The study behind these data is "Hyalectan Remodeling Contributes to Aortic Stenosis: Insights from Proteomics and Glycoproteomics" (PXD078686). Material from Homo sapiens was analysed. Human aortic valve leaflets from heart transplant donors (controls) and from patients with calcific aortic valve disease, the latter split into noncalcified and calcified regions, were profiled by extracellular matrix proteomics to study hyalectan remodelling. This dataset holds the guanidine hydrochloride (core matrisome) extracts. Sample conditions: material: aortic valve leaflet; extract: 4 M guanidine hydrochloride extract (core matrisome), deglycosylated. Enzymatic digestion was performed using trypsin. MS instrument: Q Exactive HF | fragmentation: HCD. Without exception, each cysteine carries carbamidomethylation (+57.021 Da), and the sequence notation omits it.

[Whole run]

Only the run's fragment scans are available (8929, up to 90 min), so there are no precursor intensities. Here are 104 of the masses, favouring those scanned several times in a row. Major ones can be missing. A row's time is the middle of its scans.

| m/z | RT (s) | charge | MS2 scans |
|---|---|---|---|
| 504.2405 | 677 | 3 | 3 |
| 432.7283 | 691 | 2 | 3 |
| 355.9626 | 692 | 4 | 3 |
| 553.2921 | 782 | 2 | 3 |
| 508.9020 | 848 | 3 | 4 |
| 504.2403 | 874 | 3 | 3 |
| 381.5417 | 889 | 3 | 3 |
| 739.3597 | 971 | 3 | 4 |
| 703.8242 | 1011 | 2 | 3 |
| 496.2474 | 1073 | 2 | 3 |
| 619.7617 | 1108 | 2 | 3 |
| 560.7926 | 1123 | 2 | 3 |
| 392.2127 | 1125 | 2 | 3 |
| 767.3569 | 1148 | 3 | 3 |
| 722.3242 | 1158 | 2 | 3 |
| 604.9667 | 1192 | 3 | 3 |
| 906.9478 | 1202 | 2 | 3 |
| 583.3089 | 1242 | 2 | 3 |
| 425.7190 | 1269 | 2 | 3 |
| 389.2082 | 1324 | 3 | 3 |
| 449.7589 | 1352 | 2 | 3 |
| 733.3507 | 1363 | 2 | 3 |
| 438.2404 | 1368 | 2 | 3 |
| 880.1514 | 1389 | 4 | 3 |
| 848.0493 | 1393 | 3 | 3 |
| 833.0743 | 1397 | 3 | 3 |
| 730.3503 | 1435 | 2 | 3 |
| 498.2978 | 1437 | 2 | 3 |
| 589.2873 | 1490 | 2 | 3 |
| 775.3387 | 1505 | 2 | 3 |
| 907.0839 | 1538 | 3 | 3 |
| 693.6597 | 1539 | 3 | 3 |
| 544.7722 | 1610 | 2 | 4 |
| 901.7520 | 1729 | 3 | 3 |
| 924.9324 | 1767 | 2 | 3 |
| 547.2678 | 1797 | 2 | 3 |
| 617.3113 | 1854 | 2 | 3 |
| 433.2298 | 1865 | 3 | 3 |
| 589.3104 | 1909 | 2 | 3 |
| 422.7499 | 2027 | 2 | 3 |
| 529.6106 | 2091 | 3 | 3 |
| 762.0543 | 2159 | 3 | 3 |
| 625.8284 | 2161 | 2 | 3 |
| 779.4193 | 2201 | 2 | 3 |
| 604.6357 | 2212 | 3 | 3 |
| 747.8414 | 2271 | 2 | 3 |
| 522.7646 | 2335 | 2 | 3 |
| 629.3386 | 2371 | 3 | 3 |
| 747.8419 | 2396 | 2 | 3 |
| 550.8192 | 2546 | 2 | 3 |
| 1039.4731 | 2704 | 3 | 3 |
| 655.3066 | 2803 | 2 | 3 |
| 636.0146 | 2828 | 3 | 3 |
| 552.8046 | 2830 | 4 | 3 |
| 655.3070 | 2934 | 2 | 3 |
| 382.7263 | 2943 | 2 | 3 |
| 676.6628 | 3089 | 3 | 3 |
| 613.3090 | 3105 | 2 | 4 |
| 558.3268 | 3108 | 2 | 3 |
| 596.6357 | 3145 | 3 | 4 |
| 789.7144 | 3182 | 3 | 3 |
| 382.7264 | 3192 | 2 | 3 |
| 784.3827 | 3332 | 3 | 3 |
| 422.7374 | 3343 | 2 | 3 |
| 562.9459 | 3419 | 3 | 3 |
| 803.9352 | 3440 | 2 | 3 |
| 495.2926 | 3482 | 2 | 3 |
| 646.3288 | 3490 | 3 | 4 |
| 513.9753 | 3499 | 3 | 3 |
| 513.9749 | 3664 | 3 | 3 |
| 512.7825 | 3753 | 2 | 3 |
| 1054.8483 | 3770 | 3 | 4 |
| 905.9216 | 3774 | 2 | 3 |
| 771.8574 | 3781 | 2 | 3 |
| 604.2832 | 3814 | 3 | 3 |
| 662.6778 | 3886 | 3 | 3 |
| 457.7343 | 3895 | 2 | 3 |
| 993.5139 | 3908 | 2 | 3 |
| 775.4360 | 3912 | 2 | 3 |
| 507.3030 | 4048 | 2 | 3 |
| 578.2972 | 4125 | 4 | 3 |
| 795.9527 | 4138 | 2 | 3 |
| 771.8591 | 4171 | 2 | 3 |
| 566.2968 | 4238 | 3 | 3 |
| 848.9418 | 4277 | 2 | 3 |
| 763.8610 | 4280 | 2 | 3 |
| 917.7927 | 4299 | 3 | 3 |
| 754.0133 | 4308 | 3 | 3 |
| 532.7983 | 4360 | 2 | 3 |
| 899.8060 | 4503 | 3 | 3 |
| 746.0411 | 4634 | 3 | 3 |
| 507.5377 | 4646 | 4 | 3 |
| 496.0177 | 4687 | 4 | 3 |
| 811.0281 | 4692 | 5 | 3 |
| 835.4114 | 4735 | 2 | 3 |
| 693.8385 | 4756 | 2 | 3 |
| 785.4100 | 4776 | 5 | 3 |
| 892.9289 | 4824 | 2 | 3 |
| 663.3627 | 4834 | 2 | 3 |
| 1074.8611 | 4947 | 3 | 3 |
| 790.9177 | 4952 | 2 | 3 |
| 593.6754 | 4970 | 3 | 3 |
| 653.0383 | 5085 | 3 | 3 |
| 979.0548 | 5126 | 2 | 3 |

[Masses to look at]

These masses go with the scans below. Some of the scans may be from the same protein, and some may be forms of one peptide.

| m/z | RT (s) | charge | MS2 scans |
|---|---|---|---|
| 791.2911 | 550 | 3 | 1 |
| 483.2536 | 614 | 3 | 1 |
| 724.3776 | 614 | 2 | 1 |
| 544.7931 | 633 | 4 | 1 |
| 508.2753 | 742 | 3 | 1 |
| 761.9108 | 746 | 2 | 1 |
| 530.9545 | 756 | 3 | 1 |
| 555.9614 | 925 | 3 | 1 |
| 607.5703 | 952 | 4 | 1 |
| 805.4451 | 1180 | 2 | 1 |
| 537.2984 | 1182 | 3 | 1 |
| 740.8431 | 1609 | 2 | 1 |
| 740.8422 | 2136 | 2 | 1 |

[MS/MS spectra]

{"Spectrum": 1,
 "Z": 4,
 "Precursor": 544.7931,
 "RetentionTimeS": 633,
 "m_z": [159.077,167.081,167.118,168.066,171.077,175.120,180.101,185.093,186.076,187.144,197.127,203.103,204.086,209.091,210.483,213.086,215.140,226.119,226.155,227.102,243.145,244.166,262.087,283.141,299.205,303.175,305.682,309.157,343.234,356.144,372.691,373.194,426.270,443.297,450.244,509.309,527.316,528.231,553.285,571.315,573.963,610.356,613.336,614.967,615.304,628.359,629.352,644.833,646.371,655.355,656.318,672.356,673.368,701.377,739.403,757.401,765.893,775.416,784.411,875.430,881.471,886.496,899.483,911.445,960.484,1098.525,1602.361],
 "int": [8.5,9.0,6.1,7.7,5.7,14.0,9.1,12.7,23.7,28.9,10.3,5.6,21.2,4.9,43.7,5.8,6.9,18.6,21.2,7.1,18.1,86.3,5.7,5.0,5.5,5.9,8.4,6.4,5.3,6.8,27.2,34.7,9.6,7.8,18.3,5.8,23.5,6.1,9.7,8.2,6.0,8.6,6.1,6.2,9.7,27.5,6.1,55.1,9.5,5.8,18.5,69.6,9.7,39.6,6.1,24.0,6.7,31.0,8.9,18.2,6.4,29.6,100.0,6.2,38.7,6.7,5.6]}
Fragment ions: 244.17 y2 +PK, 443.30 y4 +AK, 899.48 y8, 450.24 y8^2, 571.32 y10^2 +NK, 644.83 y11^2 +M(+15.99), 701.38 y12^2 +I, 765.89 y13^2 +E, 343.23 b3 +KTI, 646.37 b6 +TTT, 775.42 b7 +E, 226.16 y2-H2O, 784.41 y7-H2O, 881.47 y8-H2O, 426.27 b4-H2O, 527.32 b5-H2O, 628.36 b6-H2O, 629.35 b6-NH3, 757.40 b7-H2O, 185.09 internal TT-H2O, 187.14 internal TI-CO, 197.13 internal TI-H2O, 203.10 internal TT, 209.09 internal PE-H2O, 215.14 internal TI, 227.10 internal PE, 243.15 internal NK, 262.09 internal M(+15.99)N, 356.14 internal PEE, 528.23 internal PEETA
Proposed peptide: KTITTTEIM(+15.99)NKPEETAKPK (confidence 90%)
From: Proteoglycan 4 (PRG4, Q92954)

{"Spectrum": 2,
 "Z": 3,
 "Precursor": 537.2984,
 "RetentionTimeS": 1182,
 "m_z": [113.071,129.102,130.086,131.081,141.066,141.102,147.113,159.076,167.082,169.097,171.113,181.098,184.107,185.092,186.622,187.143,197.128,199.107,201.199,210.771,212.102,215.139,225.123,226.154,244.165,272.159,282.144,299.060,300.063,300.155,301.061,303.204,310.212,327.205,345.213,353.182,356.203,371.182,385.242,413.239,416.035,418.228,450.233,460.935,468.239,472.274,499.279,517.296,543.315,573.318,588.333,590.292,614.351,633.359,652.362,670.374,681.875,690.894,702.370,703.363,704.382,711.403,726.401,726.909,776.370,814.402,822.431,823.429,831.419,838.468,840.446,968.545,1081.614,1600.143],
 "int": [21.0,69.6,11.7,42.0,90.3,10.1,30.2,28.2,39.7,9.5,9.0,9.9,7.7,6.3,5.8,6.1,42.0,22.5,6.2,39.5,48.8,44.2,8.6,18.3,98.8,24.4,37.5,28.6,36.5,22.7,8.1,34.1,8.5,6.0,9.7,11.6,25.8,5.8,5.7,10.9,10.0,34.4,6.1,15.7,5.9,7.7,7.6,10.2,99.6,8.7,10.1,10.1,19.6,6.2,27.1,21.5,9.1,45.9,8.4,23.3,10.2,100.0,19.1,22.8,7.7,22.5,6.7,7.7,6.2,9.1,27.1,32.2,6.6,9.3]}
Fragment ions: 147.11 y1 +K, 244.17 y2 +P, 345.21 y3 +T, 543.32 y5 +PT, 272.16 y5^2, 614.35 y6 +A, 711.40 y7 +P, 356.20 y7^2, 840.45 y8 +E, 968.55 y9 +K, 1081.61 y10 +L, 690.89 y13^2 +PTT, 726.40 y14^2 +A, 159.08 b2 +GT, 129.10 y1-H2O, 130.09 y1-NH3, 226.15 y2-H2O, 327.21 y3-H2O, 822.43 y8-H2O, 823.43 y8-NH3, 633.36 y12-H2O^2, 681.88 y13-H2O^2, 141.07 b2-H2O, 212.10 b3-H2O, 131.08 a2, 141.10 internal AP-CO, 169.10 internal AP, 171.11 internal PT-CO, 181.10 internal PT-H2O, 187.14 internal TL-CO, 197.13 internal TL-H2O, 199.11 internal PT, 215.14 internal TL, 282.14 internal PTT-H2O, 300.16 internal PTT, 413.24 internal PTTL, 472.27 internal TLKE, 670.37 internal PTTLKE, 726.91 y14^2 iso1
Proposed peptide: GTAPTTLKEPAPTTPK (confidence 99%)
From: Proteoglycan 4 (PRG4, Q92954)

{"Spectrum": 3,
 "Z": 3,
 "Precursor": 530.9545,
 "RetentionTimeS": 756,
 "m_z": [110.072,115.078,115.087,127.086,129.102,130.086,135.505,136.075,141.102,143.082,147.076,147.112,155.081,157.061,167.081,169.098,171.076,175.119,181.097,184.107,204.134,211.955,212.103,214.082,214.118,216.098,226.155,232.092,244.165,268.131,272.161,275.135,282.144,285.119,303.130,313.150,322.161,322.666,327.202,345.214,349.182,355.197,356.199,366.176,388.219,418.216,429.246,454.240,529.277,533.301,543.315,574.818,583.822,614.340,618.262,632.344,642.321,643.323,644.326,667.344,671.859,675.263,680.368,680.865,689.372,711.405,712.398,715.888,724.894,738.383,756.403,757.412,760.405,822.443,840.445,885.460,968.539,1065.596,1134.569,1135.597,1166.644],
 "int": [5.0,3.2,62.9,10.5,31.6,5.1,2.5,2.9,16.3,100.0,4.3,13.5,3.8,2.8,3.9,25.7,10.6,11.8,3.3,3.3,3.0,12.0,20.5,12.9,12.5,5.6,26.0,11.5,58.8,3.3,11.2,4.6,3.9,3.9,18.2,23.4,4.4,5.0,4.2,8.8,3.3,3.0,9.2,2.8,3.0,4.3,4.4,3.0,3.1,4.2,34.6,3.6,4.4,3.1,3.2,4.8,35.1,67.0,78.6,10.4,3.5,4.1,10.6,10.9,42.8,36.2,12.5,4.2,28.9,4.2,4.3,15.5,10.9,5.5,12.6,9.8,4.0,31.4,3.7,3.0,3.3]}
Fragment ions: 147.11 y1 +K, 244.17 y2 +P, 345.21 y3 +T, 543.32 y5 +PT, 272.16 y5^2, 614.34 y6 +A, 711.41 y7 +P, 356.20 y7^2, 840.45 y8 +E, 968.54 y9 +K, 1065.60 y10 +P, 533.30 y10^2, 1166.64 y11 +T, 583.82 y11^2, 689.37 y13^2 +PN, 724.89 y14^2 +A, 760.41 y15^2 +A, 143.08 b2 +AA, 214.12 b3 +A, 129.10 y1-H2O, 130.09 y1-NH3, 226.16 y2-H2O, 327.20 y3-H2O, 822.44 y8-H2O, 574.82 y11-H2O^2, 632.34 y12-NH3^2, 680.37 y13-H2O^2, 680.87 y13-NH3^2, 715.89 y14-H2O^2, 115.09 a2, 141.10 internal AP-CO, 169.10 internal AP, 184.11 internal PN-CO, 212.10 internal PN, 216.10 internal NT, 313.15 internal PNT, 355.20 internal PKE, 667.34 internal PNTPKE
Proposed peptide: AAAPNTPKEPAPTTPK (confidence 99%)
From: Proteoglycan 4 (PRG4, Q92954)

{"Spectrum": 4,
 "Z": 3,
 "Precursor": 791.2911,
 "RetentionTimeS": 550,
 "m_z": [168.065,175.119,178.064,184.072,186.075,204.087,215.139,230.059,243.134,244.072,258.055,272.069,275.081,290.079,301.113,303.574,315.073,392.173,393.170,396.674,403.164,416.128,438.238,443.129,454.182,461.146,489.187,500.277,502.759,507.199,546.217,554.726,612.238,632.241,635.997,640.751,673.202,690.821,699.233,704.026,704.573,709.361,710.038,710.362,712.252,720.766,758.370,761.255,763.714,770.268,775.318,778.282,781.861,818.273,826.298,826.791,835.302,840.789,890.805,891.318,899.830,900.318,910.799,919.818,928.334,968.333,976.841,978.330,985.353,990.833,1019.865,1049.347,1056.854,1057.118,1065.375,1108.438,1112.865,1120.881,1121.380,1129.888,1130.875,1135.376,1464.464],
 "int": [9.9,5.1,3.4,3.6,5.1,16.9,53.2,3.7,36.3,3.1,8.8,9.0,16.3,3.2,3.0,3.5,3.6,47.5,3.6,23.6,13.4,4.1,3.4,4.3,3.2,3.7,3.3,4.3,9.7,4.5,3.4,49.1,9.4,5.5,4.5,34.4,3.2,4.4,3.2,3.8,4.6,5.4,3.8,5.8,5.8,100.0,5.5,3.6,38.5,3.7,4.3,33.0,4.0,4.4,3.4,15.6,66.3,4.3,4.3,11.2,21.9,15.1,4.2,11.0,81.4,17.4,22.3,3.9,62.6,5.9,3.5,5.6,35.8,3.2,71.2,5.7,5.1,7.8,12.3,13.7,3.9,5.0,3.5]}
Fragment ions: 175.12 y1 +R, 392.17 y3 +CG, 507.20 y4 +D, 396.67 y6^2 +ER, 454.18 y7^2 +D, 1108.44 y9 +NS, 554.73 y9^2, 612.24 y10^2 +D, 640.75 y11^2 +G, 720.77 y12^2 +C, 778.28 y13^2 +D, 835.30 y14^2 +N, 899.83 y15^2 +E, 928.33 y16^2 +G, 985.35 y17^2 +N, 1065.38 y18^2 +C, 1129.89 y19^2 +E, 243.13 b2 +LE, 403.16 b3 +C, 489.19 y4-H2O, 775.32 y6-NH3, 546.22 y9-NH3^2, 632.24 y11-NH3^2, 712.25 y12-NH3^2, 826.30 y14-H2O^2, 826.79 y14-NH3^2, 890.81 y15-H2O^2, 891.32 y15-NH3^2, 919.82 y16-NH3^2, 976.84 y17-NH3^2, 1056.85 y18-NH3^2, 1120.88 y19-H2O^2, 1121.38 y19-NH3^2, 215.14 a2, 272.07 internal EC-H2O, 275.08 internal CN, 290.08 internal EC, 301.11 internal NGE, 461.15 internal ECNG
Proposed peptide: LECNGENDCGDNSDERDCGR (confidence 99%)
From: Complement component C6 (C6, P13671)

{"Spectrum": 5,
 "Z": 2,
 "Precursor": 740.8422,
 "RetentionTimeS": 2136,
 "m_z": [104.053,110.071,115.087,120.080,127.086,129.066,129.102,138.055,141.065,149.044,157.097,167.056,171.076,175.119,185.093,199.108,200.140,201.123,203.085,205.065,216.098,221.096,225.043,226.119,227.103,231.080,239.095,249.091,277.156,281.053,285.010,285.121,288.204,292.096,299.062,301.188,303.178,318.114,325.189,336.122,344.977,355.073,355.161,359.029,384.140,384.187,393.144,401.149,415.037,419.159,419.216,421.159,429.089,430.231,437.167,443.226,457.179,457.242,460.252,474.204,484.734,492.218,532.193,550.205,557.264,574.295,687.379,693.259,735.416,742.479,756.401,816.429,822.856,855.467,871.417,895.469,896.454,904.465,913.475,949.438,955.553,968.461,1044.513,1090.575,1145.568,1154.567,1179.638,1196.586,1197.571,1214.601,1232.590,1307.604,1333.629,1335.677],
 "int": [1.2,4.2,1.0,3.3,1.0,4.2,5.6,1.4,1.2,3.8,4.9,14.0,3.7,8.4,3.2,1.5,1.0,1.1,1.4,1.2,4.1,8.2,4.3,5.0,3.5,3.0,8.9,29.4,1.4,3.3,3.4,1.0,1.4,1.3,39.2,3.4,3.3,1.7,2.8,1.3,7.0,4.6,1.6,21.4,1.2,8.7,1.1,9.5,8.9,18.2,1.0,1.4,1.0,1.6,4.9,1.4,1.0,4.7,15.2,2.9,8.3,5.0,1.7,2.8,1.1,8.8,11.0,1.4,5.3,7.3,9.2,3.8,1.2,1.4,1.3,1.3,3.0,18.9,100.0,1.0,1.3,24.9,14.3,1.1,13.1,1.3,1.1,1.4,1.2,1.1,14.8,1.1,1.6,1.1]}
Fragment ions: 175.12 y1 +R, 460.25 y4 +PTS, 574.30 y5 +N, 687.38 y6 +L, 816.43 y7 +E, 913.48 y8 +P, 457.24 y8^2, 1044.51 y9 +M, 1145.57 y10 +T, 1232.59 y11 +S, 1333.63 y12 +T, 249.09 b2 +M(+15.99)T, 336.12 b3 +S, 437.17 b4 +T, 443.23 y4-NH3, 557.26 y5-NH3, 895.47 y8-H2O, 896.45 y8-NH3, 1214.60 y11-H2O, 185.09 b2-CH4SO, 231.08 b2-H2O, 318.11 b3-H2O, 419.16 b4-H2O, 550.21 b5-H2O, 221.10 a2, 199.11 internal PT, 227.10 internal PE, 325.19 internal LNP, 104.05 imm(M)
Proposed peptide: M(+15.99)TSTMPELNPTSR (confidence 99%)
From: Proteoglycan 4 (PRG4, Q92954)

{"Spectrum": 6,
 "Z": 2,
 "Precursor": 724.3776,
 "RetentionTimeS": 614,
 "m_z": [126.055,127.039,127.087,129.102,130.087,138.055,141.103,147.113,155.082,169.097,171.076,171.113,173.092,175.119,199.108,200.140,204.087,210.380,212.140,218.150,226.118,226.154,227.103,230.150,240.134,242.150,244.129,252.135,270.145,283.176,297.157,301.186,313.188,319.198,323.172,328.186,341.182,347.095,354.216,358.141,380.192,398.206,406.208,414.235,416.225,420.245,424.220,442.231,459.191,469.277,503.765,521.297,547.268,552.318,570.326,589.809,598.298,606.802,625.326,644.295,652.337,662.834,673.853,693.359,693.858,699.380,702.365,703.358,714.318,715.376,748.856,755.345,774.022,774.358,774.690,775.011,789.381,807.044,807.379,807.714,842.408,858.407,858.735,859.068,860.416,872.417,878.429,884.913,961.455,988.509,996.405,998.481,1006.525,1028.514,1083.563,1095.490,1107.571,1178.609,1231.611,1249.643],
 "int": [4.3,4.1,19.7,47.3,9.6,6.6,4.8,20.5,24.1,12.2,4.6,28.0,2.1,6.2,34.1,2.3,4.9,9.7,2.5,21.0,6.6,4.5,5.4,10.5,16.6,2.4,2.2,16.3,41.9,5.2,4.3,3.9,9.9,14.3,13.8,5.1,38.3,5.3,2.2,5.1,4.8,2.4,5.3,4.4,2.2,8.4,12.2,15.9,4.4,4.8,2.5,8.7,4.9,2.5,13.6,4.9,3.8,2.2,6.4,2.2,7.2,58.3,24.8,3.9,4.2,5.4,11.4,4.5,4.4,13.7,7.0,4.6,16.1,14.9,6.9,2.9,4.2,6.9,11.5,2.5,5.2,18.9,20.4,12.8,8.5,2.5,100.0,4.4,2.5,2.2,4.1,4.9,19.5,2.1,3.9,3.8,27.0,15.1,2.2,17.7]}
Fragment ions: 147.11 y1 +K, 218.15 y2 +A, 319.20 y3 +T, 420.25 y4 +T, 521.30 y5 +T, 652.34 y6 +M, 878.43 y8 +PE, 1006.53 y9 +K, 503.77 y9^2, 1107.57 y10 +T, 1178.61 y11 +A, 589.81 y11^2, 1249.64 y12 +A, 625.33 y12^2, 673.85 y13^2 +P, 199.11 b2 +TP, 270.15 b3 +A, 341.18 b4 +A, 442.23 b5 +T, 570.33 b6 +K, 1028.51 b10, 129.10 y1-H2O, 130.09 y1-NH3, 200.14 y2-H2O, 301.19 y3-H2O, 860.42 y8-H2O, 988.51 y9-H2O, 252.14 b3-H2O, 323.17 b4-H2O, 424.22 b5-H2O, 552.32 b6-H2O, 606.80 b12-H2O^2, 171.11 a2, 242.15 a3, 313.19 a4, 414.24 a5, 715.38 precursor-H2O^2, 141.10 internal PA-CO, 155.08 internal AT-H2O, 169.10 internal PA, 173.09 internal AT, 212.14 internal TK-H2O, 226.12 internal AAT-H2O, 226.15 internal KP, 227.10 internal PE, 230.15 internal TK, 240.13 internal PAA, 244.13 internal AAT, 358.14 internal PEM, 459.19 internal PEMT, 469.28 internal PAATK
Proposed peptide: TPAATKPEMTTTAK (confidence 99%)
From: Proteoglycan 4 (PRG4, Q92954)

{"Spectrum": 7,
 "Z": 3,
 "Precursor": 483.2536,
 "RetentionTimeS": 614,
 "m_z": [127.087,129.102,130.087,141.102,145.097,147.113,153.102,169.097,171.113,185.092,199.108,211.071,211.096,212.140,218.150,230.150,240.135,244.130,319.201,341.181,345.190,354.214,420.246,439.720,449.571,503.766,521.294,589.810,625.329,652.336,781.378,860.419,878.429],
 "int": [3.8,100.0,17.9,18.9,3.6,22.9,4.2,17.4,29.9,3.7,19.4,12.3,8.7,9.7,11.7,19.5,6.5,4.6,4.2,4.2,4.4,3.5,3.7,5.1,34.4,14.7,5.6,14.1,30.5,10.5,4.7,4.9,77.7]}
The same neutral mass as scan 6, in a different charge state and at about the same time. Shared peaks include scan 6's y3, y4, y5, y6, y8, y9^2, y11^2 and y12^2.
Fragment ions: 147.11 y1 +K, 218.15 y2 +A, 319.20 y3 +T, 420.25 y4 +T, 521.29 y5 +T, 652.34 y6 +M, 781.38 y7 +E, 878.43 y8 +P, 439.72 y8^2, 503.77 y9^2 +K, 589.81 y11^2 +AT, 625.33 y12^2 +A, 449.57 y13^3 +P, 199.11 b2 +TP, 341.18 b4 +AA, 129.10 y1-H2O, 130.09 y1-NH3, 860.42 y8-H2O, 171.11 a2, 141.10 internal PA-CO, 169.10 internal PA, 212.14 internal TK-H2O, 230.15 internal TK, 240.14 internal PAA, 244.13 internal AAT
Proposed peptide: TPAATKPEMTTTAK (confidence 99%)
From: Proteoglycan 4 (PRG4, Q92954)

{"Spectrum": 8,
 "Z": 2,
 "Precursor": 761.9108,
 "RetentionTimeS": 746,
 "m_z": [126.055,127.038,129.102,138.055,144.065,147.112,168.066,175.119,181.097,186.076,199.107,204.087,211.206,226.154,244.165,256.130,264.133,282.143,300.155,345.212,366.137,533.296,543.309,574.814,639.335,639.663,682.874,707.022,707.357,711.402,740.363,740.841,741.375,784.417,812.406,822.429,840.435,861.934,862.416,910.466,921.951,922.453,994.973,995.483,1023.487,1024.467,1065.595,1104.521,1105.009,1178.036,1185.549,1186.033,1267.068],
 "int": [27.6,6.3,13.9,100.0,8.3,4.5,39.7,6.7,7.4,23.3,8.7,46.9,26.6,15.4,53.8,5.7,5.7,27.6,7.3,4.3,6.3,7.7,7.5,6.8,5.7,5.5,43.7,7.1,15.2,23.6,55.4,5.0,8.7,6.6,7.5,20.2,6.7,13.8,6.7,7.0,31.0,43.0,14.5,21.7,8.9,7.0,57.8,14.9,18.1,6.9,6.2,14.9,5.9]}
Fragment ions: 147.11 y1 +K, 244.17 y2 +P, 345.21 y3 +T, 543.31 y5 +PT, 711.40 y7 +PA, 840.44 y8 +E, 1065.60 y10 +PK, 533.30 y10^2, 682.87 y13^2 +PTT, 256.13 b3 +SAP, 812.41 b8, 129.10 y1-H2O, 226.15 y2-H2O, 822.43 y8-H2O, 574.81 y11-H2O^2, 784.42 a8, 282.14 internal PTT-H2O, 300.16 internal PTT
Proposed peptide: SAPTTPKEPAPTTPK (confidence 99%)
From: Proteoglycan 4 (PRG4, Q92954)

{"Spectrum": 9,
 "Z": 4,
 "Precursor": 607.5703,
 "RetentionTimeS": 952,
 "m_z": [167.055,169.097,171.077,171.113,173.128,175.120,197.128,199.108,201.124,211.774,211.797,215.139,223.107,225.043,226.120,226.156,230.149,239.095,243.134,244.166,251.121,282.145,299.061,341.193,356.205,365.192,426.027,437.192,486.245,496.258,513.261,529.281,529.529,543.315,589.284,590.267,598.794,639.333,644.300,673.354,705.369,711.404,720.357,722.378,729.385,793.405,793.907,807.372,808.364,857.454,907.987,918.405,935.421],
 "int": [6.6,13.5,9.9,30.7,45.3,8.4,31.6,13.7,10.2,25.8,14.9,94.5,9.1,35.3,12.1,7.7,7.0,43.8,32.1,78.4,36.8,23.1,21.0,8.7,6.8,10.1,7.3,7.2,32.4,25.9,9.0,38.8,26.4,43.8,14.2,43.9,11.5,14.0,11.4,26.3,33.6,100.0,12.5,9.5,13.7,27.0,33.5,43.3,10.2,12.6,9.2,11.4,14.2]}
Fragment ions: 244.17 y2 +PK, 543.32 y5 +PTT, 711.40 y7 +PA, 356.21 y7^2, 793.41 y16^2, 529.28 y16^3, 857.45 y17^2 +K, 907.99 y18^2 +T, 639.33 y19^3 +T, 705.37 y21^3 +PT, 243.13 b2 +EL, 226.16 y2-H2O, 215.14 a2, 793.91 y16^2 iso1
Proposed peptide: ELAPTTTKGPTSTTSDKPAPTTPK (confidence 90%)
From: Proteoglycan 4 (PRG4, Q92954)

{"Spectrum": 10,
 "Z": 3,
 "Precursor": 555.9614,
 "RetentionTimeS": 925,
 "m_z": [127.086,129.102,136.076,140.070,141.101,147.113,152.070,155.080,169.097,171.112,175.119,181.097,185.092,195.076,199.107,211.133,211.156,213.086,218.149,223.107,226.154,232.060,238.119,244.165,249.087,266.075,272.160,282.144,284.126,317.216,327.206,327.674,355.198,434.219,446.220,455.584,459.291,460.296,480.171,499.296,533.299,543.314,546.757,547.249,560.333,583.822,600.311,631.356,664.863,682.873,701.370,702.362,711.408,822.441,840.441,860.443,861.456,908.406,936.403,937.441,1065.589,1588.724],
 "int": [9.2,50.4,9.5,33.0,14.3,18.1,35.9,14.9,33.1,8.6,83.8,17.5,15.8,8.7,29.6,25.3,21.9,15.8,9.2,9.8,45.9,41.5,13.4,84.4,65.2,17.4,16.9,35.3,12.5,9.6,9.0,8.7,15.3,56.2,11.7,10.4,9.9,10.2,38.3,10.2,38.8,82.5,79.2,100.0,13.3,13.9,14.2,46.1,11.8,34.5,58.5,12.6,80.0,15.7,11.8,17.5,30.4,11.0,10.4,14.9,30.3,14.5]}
Fragment ions: 147.11 y1 +K, 244.17 y2 +P, 543.31 y5 +PTT, 272.16 y5^2, 711.41 y7 +PA, 840.44 y8 +E, 1065.59 y10 +PK, 533.30 y10^2, 583.82 y11^2 +T, 682.87 y13^2 +PT, 455.58 y13^3, 129.10 y1-H2O, 226.15 y2-H2O, 327.21 y3-H2O, 822.44 y8-H2O, 213.09 b2-H2O, 284.13 b3-H2O, 355.20 internal PKE
Proposed peptide: ETAPTTPKEPAPTTPK (confidence 99%)
From: Proteoglycan 4 (PRG4, Q92954)

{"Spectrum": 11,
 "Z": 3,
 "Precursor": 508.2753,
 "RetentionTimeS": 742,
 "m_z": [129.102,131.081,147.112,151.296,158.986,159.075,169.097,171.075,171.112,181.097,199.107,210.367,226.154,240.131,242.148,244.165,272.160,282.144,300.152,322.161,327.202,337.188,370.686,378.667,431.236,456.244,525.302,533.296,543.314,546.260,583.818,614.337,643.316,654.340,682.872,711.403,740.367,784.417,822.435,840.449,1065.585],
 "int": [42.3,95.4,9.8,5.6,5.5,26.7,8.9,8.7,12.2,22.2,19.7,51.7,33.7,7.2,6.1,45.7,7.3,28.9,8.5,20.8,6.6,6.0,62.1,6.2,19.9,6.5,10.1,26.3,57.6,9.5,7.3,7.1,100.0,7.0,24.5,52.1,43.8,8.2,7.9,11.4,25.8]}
Same neutral mass as scan 8, in a different charge state and at about the same time. The peaks in common include scan 8's y1, y2, y5, y7, y8, y10, y10^2 and y13^2.
Fragment ions: 147.11 y1 +K, 244.17 y2 +P, 543.31 y5 +PTT, 272.16 y5^2, 711.40 y7 +PA, 840.45 y8 +E, 1065.59 y10 +PK, 533.30 y10^2, 583.82 y11^2 +T, 682.87 y13^2 +PT, 159.08 b2 +SA, 129.10 y1-H2O, 226.15 y2-H2O, 327.20 y3-H2O, 525.30 y5-H2O, 822.44 y8-H2O, 131.08 a2, 169.10 internal AP, 171.11 internal PT-CO, 181.10 internal PT-H2O, 199.11 internal PT, 282.14 internal PTT-H2O, 300.15 internal PTT, 456.24 internal TPKE, 654.34 internal PTTPKE
Proposed peptide: SAPTTPKEPAPTTPK (confidence 99%)
From: Proteoglycan 4 (PRG4, Q92954)

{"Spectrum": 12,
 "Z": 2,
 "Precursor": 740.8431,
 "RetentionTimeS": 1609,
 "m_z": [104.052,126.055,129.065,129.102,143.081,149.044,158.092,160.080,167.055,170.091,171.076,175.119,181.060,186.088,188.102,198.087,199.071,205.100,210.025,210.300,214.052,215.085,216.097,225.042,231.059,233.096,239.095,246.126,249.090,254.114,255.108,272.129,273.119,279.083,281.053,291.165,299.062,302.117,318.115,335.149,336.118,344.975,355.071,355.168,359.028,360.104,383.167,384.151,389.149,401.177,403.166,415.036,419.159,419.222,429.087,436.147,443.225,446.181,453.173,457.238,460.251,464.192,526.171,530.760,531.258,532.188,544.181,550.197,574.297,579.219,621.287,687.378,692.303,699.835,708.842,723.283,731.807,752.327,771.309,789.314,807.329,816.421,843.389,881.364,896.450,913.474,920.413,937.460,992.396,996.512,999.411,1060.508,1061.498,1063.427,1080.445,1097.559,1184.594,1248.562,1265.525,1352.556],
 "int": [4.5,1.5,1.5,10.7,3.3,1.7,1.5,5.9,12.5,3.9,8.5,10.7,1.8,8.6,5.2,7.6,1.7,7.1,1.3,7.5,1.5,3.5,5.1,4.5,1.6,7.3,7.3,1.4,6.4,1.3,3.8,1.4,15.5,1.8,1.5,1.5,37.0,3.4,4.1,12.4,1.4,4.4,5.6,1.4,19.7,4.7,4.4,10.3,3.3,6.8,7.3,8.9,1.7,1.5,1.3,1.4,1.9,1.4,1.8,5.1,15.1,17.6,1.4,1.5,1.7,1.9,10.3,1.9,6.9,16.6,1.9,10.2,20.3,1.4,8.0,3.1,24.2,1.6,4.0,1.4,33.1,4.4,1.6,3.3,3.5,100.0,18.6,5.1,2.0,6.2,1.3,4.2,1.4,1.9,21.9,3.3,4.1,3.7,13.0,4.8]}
The same precursor as scan 5, but 9 min earlier. A modification may sit on another residue here, which would move the fragments between the two sites. Recurring here: scan 5's y1, y4, y5, y6, y7, y8 and y8^2.
Fragment ions: 175.12 y1 +R, 460.25 y4 +PTS, 574.30 y5 +N, 687.38 y6 +L, 816.42 y7 +E, 913.47 y8 +P, 457.24 y8^2, 1060.51 y9 +M(+15.99), 530.76 y9^2, 233.10 b2 +MT, 158.09 y1-NH3, 443.23 y4-NH3, 896.45 y8-NH3, 996.51 y9-CH4SO, 1097.56 y10-CH4SO, 1184.59 y11-CH4SO, 215.09 b2-H2O, 302.12 b3-H2O, 403.17 b4-H2O, 550.20 b5-H2O, 843.39 b8-CH4SO, 205.10 a2, 708.84 precursor-CH4SO^2, 104.05 imm(M), 531.26 y9^2 iso1
Proposed peptide: MTSTM(+15.99)PELNPTSR (confidence 99%)
From: Proteoglycan 4 (PRG4, Q92954)

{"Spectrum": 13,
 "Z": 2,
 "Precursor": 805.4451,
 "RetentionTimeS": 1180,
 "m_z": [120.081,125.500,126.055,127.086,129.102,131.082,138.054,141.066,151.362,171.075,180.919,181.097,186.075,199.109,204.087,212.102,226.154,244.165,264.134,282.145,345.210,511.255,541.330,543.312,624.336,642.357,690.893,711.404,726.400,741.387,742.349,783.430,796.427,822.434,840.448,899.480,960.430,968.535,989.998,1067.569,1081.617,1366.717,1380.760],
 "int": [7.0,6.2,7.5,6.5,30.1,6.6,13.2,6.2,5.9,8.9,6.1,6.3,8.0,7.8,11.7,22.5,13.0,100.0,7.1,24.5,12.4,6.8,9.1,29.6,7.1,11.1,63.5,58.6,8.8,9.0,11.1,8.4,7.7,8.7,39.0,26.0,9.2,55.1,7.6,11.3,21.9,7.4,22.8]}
Same neutral mass as scan 2, at another charge and at about the same time. Recurring here: scan 2's y3, y5, y7, y8, y9, y10, y13^2 and y14^2.
Fragment ions: 244.17 y2 +PK, 345.21 y3 +T, 543.31 y5 +PT, 711.40 y7 +PA, 840.45 y8 +E, 968.54 y9 +K, 1081.62 y10 +L, 1380.76 y13 +PTT, 690.89 y13^2, 726.40 y14^2 +A, 642.36 b7, 899.48 b9 +KE, 1067.57 b11 +PA, 1366.72 b14 +PTT, 129.10 y1-H2O, 226.15 y2-H2O, 822.43 y8-H2O, 141.07 b2-H2O, 212.10 b3-H2O, 511.26 b6-H2O, 624.34 b7-H2O, 131.08 a2, 796.43 precursor-H2O^2, 181.10 internal PT-H2O, 199.11 internal PT, 541.33 internal PTTLK
Proposed peptide: GTAPTTLKEPAPTTPK (confidence 99%)
From: Proteoglycan 4 (PRG4, Q92954)

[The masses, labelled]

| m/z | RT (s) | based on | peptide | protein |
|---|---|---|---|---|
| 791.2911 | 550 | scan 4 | LECNGENDCGDNSDERDCGR | C6 |
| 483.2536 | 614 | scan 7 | TPAATKPEMTTTAK | PRG4 |
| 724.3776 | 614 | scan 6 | TPAATKPEMTTTAK | PRG4 |
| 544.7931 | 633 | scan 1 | KTITTTEIM(+15.99)NKPEETAKPK | PRG4 |
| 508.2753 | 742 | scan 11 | SAPTTPKEPAPTTPK | PRG4 |
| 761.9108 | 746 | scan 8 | SAPTTPKEPAPTTPK | PRG4 |
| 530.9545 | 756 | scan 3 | AAAPNTPKEPAPTTPK | PRG4 |
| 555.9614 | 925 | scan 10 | ETAPTTPKEPAPTTPK | PRG4 |
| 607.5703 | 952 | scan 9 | ELAPTTTKGPTSTTSDKPAPTTPK | PRG4 |
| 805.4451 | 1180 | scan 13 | GTAPTTLKEPAPTTPK | PRG4 |
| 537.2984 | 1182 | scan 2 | GTAPTTLKEPAPTTPK | PRG4 |
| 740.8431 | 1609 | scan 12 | MTSTM(+15.99)PELNPTSR | PRG4 |
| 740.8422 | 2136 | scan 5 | M(+15.99)TSTMPELNPTSR | PRG4 |

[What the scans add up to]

- Scans 1, 2, 3, 5, 6, 7, 8, 9, 10, 11, 12 and 13: 8 peptides of Proteoglycan 4 (PRG4, Q92954). These scans cover residues 427-441, 671-686, 711-726, 801-840, 903-916, 990-1008 and 1055-1067 of its 1404 residues.